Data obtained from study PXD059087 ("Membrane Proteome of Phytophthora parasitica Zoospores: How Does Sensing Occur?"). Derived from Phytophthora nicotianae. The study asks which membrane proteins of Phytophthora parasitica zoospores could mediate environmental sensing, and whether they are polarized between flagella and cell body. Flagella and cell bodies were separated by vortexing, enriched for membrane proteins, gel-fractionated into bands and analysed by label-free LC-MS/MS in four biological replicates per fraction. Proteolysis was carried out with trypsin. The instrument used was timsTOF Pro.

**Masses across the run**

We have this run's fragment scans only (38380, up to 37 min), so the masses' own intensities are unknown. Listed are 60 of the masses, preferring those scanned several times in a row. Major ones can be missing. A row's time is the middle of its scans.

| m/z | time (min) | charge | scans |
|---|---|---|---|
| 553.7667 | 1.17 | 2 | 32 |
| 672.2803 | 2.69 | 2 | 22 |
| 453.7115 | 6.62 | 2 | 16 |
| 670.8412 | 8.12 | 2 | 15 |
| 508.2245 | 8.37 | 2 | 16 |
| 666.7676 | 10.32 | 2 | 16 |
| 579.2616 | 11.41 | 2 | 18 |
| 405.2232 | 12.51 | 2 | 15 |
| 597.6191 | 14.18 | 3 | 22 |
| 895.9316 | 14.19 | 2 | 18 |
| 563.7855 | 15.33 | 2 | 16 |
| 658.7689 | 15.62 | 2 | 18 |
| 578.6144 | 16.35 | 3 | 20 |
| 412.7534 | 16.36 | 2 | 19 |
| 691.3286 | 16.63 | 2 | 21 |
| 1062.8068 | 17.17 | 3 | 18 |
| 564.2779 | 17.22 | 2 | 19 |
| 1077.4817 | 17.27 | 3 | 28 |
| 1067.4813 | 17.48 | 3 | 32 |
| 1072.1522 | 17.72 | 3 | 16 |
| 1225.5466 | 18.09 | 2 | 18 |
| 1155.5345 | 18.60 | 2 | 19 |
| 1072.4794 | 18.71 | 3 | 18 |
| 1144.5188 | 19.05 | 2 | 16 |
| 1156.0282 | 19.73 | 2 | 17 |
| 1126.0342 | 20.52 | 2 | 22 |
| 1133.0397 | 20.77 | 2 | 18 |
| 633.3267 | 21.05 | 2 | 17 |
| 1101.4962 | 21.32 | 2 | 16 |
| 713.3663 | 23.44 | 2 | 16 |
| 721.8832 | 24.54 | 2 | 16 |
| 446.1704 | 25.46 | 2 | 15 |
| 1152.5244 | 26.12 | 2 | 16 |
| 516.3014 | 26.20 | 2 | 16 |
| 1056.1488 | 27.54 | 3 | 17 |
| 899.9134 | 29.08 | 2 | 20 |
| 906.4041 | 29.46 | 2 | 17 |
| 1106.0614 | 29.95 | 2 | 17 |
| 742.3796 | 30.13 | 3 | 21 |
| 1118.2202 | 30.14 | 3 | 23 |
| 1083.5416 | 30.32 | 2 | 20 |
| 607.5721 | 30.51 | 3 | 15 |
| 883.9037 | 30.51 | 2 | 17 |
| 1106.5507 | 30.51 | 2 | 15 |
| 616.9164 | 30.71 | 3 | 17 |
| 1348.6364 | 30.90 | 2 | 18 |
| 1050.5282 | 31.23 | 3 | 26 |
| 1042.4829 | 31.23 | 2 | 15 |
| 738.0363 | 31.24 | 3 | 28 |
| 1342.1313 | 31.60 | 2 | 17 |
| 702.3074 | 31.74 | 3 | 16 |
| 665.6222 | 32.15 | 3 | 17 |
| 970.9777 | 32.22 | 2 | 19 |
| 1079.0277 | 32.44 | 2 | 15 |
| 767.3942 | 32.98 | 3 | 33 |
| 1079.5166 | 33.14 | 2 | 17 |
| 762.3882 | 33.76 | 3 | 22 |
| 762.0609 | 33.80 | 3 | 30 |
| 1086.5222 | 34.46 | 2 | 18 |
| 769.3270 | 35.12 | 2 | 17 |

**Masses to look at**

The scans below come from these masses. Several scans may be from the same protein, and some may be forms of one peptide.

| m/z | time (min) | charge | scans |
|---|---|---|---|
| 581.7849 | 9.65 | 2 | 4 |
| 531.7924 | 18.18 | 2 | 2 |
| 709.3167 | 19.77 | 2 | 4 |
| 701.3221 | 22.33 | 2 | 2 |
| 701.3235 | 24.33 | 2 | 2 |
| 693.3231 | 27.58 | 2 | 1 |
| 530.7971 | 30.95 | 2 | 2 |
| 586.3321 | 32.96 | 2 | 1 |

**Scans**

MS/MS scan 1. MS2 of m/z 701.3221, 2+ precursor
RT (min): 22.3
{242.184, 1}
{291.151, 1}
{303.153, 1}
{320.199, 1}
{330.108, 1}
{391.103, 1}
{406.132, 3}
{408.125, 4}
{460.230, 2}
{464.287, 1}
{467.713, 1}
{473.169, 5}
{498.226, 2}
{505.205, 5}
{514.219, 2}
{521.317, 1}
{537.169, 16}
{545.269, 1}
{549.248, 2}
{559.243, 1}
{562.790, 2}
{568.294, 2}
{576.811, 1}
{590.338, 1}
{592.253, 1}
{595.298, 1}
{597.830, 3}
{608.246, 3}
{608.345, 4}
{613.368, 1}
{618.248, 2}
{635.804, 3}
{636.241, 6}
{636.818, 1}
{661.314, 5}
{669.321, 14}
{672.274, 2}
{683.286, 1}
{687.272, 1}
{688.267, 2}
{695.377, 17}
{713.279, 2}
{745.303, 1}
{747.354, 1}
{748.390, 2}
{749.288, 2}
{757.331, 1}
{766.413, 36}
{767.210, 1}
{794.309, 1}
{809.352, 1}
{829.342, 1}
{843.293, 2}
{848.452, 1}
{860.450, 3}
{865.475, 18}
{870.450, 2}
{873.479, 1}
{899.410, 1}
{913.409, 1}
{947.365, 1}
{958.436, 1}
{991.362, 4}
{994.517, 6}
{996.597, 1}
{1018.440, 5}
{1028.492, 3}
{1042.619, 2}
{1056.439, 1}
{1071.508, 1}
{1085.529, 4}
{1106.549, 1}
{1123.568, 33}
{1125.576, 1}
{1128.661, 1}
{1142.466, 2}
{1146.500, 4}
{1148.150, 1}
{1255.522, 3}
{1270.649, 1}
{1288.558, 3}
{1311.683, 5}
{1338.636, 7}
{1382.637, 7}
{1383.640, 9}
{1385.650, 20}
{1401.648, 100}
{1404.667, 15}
Marked peaks: internal-M[+15.9949]EE (406.13); b3 (408.13); y4 (464.29); b4-CH4SO (473.17); y5 (521.32); b4 (537.17); y6-H2O (590.34); a5 (608.25); y6 (608.35); y12 2+ (635.80); b5 (636.24); y7 (695.38); y8-H2O (748.39); y8 (766.41); b7 (794.31); y9-NH3 (848.45); y9 (865.48); y10 (994.52); y11-NH3 (1106.55); y11 (1123.57); b11 (1142.47); b12 (1255.52); parent (1401.65)
Call: MM[+15.9949]EEVASSGGFLK, 90%; else M[+15.9949]MEEVASSGGFLK, 5%
Positional isomers that this scan does not fully resolve.
From: 1,3-beta-glucan synthase (L917_03499, W2LSR4)

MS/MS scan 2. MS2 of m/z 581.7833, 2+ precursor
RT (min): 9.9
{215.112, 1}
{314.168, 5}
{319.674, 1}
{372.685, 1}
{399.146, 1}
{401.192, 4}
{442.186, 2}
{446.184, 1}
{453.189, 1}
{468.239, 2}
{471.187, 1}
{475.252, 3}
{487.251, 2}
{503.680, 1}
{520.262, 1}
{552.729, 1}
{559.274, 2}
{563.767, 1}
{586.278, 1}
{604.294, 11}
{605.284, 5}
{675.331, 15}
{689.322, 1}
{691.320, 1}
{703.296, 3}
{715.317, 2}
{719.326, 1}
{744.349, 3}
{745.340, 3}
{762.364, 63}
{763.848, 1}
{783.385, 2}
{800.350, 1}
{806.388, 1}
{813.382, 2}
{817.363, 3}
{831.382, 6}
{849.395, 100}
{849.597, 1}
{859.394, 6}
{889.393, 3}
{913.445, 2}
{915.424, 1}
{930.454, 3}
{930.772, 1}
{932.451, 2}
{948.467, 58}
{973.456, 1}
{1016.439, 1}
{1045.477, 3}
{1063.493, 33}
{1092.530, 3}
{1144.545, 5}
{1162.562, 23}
Marked peaks: b3 (314.17); y4 (475.25); b6 (559.27); y5-H2O (586.28); y5 (604.29); y6 (675.33); y7-H2O (744.35); y7-NH3 (745.34); y7 (762.36); b8 (817.36); y8-H2O (831.38); y8 (849.40); y9-H2O (930.45); y9 (948.47); y10-H2O (1045.48); y10 (1063.49); parent (1162.56)
Call: VDVSSAEEAQK, 99%
From: 1,3-beta-glucan synthase (L917_03499, W2LSR4)

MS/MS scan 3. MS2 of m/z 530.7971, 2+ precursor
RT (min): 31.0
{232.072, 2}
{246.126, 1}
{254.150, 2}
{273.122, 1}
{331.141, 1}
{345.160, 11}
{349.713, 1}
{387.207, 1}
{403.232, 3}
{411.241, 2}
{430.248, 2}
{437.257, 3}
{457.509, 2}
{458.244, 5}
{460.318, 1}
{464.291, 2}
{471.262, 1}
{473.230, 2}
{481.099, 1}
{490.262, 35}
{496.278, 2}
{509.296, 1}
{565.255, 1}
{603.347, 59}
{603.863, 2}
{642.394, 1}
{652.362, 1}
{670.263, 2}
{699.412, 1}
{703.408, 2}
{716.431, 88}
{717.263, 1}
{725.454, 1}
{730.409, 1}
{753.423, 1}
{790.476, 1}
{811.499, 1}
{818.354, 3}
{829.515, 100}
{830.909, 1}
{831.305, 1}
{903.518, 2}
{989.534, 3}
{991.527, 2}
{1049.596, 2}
Marked peaks: b2 (232.07); y2-NH3 (273.12); b3 (345.16); y6-H2O 2+ (349.71); internal-C[+57.0215]LL (387.21); y3 (403.23); a4 (430.25); b4 (458.24); y4 (490.26); y5 (603.35); y6 (716.43); y7-H2O (811.50); y7 (829.52)
Call: AC[+57.0215]LLLSLDR, 99%
From: 1,3-beta-glucan synthase (L917_03499, W2LSR4)

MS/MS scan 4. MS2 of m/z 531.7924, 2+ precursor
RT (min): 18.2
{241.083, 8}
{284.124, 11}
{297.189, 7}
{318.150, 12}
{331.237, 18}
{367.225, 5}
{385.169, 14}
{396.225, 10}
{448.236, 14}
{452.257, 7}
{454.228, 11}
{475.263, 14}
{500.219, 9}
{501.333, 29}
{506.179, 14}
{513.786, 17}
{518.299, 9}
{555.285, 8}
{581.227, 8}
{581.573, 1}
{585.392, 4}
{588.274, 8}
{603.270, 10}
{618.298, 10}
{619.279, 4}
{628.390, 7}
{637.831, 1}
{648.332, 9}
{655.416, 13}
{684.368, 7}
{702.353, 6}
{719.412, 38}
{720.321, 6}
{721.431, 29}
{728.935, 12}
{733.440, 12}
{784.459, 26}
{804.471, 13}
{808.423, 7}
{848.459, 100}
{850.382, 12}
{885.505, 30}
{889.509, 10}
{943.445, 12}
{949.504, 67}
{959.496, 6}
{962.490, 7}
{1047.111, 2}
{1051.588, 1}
Marked peaks: internal-M[+15.9949]GL (318.15); y3 (331.24); y9 2+ (475.26); y5 (501.33); b6 (619.28); y7-CH4SO (655.42); y7 (719.41); y8-CH4SO (784.46); y8 (848.46); y9-CH4SO (885.51); y9 (949.50)
Call: LTEAM[+15.9949]GLAIK, 95%
From: 1,3-beta-glucan synthase (L917_03499, W2LSR4)

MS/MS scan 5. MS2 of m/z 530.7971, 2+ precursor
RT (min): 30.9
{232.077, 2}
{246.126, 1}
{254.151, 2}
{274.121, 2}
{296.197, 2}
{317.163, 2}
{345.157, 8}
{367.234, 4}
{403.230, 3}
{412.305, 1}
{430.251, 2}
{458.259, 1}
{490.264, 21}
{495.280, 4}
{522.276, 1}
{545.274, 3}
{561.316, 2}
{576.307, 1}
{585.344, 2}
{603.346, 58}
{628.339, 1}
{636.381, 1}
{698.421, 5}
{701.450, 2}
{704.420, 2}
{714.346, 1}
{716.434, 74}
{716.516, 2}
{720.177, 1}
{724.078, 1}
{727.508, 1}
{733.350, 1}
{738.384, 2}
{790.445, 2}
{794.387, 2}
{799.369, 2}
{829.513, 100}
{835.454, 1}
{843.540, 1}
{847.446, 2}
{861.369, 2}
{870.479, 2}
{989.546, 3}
Same precursor as scan 3 and at about the same time. Shared peaks include that scan's b2, b3, y3, y4, y5, y6 and y7.
Marked peaks: b2 (232.08); internal-C[+57.0215]L-CO (246.13); internal-C[+57.0215]L (274.12); a3 (317.16); b3 (345.16); y3 (403.23); y4 (490.26); y8 2+ (495.28); parent-NH3 2+ (522.28); y5-H2O (585.34); y5 (603.35); y6-H2O (698.42); y6 (716.43); y7 (829.51); y8 (989.55)
Call: AC[+57.0215]LLLSLDR, 99%
From: 1,3-beta-glucan synthase (L917_03499, W2LSR4)

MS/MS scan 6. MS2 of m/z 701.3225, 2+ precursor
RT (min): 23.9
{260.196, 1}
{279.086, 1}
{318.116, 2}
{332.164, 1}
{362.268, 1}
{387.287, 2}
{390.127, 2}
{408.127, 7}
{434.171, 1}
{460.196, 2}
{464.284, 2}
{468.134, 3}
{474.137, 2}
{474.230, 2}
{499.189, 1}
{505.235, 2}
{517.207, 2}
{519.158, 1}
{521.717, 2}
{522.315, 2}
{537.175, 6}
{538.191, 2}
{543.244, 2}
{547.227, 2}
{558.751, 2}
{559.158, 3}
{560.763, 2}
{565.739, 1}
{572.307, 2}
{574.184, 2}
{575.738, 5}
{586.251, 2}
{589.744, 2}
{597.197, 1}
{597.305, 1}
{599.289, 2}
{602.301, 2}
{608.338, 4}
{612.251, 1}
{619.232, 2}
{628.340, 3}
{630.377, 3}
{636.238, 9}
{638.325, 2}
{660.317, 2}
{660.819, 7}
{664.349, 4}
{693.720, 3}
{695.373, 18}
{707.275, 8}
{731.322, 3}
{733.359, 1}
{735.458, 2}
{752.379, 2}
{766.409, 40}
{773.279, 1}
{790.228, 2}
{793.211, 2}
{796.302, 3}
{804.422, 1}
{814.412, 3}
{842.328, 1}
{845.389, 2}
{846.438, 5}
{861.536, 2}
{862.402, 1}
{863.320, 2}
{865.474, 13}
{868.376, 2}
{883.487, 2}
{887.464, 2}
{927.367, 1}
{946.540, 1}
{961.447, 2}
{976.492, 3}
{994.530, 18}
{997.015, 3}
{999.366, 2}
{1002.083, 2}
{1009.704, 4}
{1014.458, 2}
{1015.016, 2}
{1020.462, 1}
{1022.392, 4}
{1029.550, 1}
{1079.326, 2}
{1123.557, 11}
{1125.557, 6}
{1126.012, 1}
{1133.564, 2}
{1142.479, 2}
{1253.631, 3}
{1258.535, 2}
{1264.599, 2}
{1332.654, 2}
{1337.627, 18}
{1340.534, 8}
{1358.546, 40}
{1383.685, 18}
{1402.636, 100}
The same precursor as scan 1, but 2 min later. A modification may sit on another residue here, which would move the fragments between the two sites. The peaks in common include that scan's b5, y4, y6, y7, y8, y9, y10 and y11.
Marked peaks: y2 (260.20); b2 (279.09); b3 (408.13); y4 (464.28); b4-H2O (519.16); b4 (537.18); y6 (608.34); b5 (636.24); y7 (695.37); b6 (707.28); y8 (766.41); b8-H2O (863.32); y9 (865.47); y10-H2O (976.49); y10 (994.53); y11 (1123.56)
Call: M[+15.9949]MEEVASSGGFLK, 70%; else MM[+15.9949]EEVASSGGFLK, 25%
Positional isomers that this scan does not fully resolve.
From: 1,3-beta-glucan synthase (L917_03499, W2LSR4)

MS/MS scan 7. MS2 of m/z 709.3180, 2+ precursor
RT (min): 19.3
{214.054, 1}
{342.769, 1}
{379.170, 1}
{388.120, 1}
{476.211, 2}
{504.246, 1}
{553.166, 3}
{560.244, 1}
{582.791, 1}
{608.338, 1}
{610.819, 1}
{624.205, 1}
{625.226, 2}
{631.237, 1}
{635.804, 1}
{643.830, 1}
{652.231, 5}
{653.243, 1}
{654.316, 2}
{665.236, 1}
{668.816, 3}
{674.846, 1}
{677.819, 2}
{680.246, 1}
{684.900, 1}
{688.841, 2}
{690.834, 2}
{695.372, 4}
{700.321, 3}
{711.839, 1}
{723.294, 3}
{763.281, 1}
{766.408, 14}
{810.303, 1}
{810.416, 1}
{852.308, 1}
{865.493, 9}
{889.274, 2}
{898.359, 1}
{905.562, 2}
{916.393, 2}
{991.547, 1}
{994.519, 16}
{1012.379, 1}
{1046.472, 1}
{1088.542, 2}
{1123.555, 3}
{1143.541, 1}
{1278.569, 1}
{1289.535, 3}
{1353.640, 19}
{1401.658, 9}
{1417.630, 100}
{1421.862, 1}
Against scan 1, this peptide measures about 15.99 Da heavier. Shared peaks include scan 1's y6, y7, y8, y9, y10, y11 and y12 2+. Shifted by that mass: that scan's b4 to 553.17, b5 to 652.23, b7 to 810.30.
Marked peaks: b4 (553.17); y6 (608.34); y12 2+ (635.80); b5 (652.23); y7 (695.37); parent-H2O 2+ (700.32); y8 (766.41); b7 (810.30); y9 (865.49); y10 (994.52); y11 (1123.56); parent (1417.63)
Call: M[+15.9949]M[+15.9949]EEVASSGGFLK, 99%
From: 1,3-beta-glucan synthase (L917_03499, W2LSR4)

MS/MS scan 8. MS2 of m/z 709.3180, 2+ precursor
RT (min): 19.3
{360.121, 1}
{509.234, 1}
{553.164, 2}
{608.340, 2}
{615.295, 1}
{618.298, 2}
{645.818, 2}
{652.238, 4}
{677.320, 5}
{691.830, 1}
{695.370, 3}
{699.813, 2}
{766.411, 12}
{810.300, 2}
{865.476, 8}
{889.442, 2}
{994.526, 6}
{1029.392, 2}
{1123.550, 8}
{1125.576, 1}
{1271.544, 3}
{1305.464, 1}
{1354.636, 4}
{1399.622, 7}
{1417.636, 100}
The same precursor as scan 7 and at about the same time. Shared peaks include scan 7's b5, b7, y6, y7, y8, y9, y10 and y11.
Marked peaks: b3-CH4SO (360.12); b4 (553.16); y6 (608.34); b5 (652.24); parent-CH4SO 2+ (677.32); y7 (695.37); y8 (766.41); b7 (810.30); y9 (865.48); y10 (994.53); y11 (1123.55); b12 (1271.54); parent (1417.64)
Call: M[+15.9949]M[+15.9949]EEVASSGGFLK, 99%
From: 1,3-beta-glucan synthase (L917_03499, W2LSR4)

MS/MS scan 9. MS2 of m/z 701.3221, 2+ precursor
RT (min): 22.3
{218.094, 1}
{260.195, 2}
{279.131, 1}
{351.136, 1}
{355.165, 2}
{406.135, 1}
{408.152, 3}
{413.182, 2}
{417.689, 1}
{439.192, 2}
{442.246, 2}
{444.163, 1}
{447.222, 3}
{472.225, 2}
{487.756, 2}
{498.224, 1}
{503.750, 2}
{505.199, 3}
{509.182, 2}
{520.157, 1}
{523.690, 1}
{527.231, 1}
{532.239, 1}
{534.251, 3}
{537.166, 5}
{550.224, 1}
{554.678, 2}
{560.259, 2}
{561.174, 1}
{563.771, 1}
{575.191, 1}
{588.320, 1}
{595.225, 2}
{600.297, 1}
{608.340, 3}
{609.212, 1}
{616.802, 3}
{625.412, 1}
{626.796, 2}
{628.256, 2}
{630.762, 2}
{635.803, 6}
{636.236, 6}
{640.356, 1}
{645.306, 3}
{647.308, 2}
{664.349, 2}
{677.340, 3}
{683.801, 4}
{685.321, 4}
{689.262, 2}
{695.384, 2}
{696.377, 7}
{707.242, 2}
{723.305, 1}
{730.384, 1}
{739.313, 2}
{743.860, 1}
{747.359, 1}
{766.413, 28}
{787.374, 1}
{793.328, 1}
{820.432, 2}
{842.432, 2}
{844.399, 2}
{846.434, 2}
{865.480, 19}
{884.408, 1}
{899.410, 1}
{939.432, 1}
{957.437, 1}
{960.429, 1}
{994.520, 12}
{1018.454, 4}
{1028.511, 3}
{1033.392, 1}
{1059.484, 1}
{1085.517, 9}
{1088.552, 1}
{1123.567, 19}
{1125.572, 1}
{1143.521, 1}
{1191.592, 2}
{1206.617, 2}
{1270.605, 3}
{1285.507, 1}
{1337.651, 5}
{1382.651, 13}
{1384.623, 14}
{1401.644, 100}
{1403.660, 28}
The same precursor as scan 1 and at about the same time. Recurring here: scan 1's b5, y6, y7, y8, y9, y10, y11 and y12 2+.
Marked peaks: y2 (260.20); internal-M[+15.9949]EEV (505.20); b4 (537.17); y6 (608.34); y12-H2O 2+ (626.80); y12 2+ (635.80); b5 (636.24); b6-H2O (689.26); y7 (695.38); y8 (766.41); y9 (865.48); y10 (994.52); y11 (1123.57); y12 (1270.61); parent (1401.64)
Call: MM[+15.9949]EEVASSGGFLK, 98%
From: 1,3-beta-glucan synthase (L917_03499, W2LSR4)

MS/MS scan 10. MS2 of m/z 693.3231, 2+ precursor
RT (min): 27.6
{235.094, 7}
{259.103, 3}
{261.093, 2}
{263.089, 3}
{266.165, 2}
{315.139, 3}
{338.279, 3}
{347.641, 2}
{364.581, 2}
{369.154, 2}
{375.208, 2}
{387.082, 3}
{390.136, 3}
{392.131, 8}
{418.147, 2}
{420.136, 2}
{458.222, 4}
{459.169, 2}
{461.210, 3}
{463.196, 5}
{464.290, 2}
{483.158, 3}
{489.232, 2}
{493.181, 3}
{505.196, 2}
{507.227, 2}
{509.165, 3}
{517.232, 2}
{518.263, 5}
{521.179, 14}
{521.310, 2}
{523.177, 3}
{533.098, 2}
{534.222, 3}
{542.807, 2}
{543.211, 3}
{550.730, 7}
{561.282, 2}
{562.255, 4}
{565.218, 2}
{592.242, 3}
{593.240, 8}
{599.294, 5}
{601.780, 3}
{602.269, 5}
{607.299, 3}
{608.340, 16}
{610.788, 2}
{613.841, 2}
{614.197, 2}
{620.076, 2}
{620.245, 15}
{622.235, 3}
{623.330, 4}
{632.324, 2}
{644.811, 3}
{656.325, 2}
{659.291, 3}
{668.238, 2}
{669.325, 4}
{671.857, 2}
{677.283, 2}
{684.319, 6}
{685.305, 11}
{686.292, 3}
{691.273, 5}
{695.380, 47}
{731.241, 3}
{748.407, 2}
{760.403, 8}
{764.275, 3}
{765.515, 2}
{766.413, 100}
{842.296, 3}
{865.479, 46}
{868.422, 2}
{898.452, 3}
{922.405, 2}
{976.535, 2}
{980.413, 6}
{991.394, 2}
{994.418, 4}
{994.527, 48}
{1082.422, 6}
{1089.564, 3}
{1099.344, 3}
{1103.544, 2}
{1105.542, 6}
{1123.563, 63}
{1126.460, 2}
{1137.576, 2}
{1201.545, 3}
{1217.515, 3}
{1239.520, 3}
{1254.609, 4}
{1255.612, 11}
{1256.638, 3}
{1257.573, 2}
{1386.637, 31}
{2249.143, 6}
Against scan 1, this peptide measures about 16.00 Da lighter. Recurring here: scan 1's y4, y5, y6, y7, y8, y9, y10 and y11. Moved by the same mass: scan 1's b3 to 392.13, b4 to 521.18, b5 to 620.25, b11 to 1126.46.
Marked peaks: a2 (235.09); internal-ME (261.09); b2 (263.09); internal-MEE (390.14); b3 (392.13); y4 (464.29); a4 (493.18); b4 (521.18); y5 (521.31); y6 (608.34); b5 (620.25); parent-H2O 2+ (684.32); b6 (691.27); y7 (695.38); y8-H2O (748.41); y8 (766.41); y9 (865.48); y10 (994.53); y11-H2O (1105.54); y11 (1123.56); b11 (1126.46); y12 (1254.61)
Call: MMEEVASSGGFLK, 99%
From: 1,3-beta-glucan synthase (L917_03499, W2LSR4)

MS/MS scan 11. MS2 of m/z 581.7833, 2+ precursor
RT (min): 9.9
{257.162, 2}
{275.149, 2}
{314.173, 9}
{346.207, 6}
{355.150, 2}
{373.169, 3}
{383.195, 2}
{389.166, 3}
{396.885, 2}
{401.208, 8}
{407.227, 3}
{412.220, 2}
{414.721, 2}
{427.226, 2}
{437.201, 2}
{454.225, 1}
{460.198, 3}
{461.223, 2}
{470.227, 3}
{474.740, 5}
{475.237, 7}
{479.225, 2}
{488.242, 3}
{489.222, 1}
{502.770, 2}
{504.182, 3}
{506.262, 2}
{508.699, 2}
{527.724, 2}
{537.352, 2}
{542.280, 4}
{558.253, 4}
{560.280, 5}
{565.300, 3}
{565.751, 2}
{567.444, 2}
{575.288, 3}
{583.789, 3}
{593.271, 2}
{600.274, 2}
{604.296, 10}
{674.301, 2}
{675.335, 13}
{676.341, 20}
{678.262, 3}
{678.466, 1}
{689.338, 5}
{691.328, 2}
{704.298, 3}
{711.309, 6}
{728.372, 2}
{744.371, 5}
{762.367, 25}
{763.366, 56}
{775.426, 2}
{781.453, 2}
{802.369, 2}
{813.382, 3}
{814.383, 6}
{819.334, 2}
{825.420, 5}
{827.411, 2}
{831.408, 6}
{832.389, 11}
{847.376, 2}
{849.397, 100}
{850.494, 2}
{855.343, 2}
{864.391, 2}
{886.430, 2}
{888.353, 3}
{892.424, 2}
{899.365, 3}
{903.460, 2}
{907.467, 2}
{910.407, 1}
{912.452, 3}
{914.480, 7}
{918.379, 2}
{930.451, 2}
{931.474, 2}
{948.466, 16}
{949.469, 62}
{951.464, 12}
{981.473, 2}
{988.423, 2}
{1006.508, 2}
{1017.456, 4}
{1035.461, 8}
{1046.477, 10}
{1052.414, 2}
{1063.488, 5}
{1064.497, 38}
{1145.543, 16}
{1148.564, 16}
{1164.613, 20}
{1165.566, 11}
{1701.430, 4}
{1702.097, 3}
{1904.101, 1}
Same precursor as scan 2 and at about the same time. Recurring here: scan 2's b3, y5, y6, y7, y8, y9 and y10.
Marked peaks: y2-H2O (257.16); b3 (314.17); y3 (346.21); y7-NH3 2+ (373.17); b4-H2O (383.20); internal-DVSS (389.17); b4 (401.21); b5-H2O (470.23); y9 2+ (474.74); b5 (488.24); y5 (604.30); y6 (675.34); y7-H2O (744.37); y7 (762.37); y8-NH3 (832.39); y8 (849.40); y9-H2O (930.45); y9 (948.47); y10-NH3 (1046.48); y10 (1063.49)
Call: VDVSSAEEAQK, 99%
From: 1,3-beta-glucan synthase (L917_03499, W2LSR4)

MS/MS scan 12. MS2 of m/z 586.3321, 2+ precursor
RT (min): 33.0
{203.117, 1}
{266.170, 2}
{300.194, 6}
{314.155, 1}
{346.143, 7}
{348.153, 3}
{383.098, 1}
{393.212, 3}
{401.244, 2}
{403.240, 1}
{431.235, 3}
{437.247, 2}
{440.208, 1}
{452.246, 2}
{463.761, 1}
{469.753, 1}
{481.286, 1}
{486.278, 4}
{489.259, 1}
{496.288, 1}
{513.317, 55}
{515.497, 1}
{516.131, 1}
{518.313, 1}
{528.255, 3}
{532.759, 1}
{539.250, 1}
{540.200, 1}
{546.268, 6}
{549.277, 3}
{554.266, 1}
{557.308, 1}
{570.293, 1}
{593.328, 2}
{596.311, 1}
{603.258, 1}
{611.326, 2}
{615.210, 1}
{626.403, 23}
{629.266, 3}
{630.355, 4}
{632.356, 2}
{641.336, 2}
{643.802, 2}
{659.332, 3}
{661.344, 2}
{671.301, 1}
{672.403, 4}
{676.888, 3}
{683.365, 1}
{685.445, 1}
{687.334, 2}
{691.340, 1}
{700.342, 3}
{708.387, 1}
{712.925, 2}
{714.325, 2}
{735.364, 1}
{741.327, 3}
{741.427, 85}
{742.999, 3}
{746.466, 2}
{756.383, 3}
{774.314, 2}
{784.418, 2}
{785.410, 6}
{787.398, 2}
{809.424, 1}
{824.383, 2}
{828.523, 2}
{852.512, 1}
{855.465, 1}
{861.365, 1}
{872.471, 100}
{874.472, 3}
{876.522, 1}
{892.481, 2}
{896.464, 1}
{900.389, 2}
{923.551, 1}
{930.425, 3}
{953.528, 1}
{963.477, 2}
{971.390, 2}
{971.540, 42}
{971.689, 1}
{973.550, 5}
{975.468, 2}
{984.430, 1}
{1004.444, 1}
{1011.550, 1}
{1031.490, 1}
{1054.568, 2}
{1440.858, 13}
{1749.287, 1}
Marked peaks: b3 (300.19); internal-VMD (346.14); a4 (403.24); b4 (431.24); y8 2+ (486.28); y4-NH3 (496.29); y4 (513.32); b5-H2O (528.26); b5 (546.27); y5 (626.40); b6-H2O (641.34); y6 (741.43); y7 (872.47); y8-H2O (953.53); y8 (971.54)
Call: SLVMDIPQLR, 99%
From: 1,3-beta-glucan synthase (L917_03499, W2LSR4)

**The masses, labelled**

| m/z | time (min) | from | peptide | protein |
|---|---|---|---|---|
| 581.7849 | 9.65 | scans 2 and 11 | VDVSSAEEAQK | 1,3-beta-glucan synthase (W2LSR4) |
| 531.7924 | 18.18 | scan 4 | LTEAM[+15.9949]GLAIK | 1,3-beta-glucan synthase (W2LSR4) |
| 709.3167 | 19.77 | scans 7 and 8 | M[+15.9949]M[+15.9949]EEVASSGGFLK | 1,3-beta-glucan synthase (W2LSR4) |
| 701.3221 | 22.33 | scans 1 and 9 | MM[+15.9949]EEVASSGGFLK | 1,3-beta-glucan synthase (W2LSR4) |
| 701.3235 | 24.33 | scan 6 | M[+15.9949]MEEVASSGGFLK (site uncertain) | 1,3-beta-glucan synthase (W2LSR4) |
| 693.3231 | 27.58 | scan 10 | MMEEVASSGGFLK | 1,3-beta-glucan synthase (W2LSR4) |
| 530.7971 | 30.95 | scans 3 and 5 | AC[+57.0215]LLLSLDR | 1,3-beta-glucan synthase (W2LSR4) |
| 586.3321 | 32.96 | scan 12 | SLVMDIPQLR | 1,3-beta-glucan synthase (W2LSR4) |

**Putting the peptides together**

- Scans 1, 2, 3, 4, 5, 6, 7, 8, 9, 10, 11 and 12: 5 peptides of 1,3-beta-glucan synthase (L917_03499, W2LSR4). These scans cover residues 658-667, 719-731, 838-846, 866-875 and 942-952 of its 2228 residues.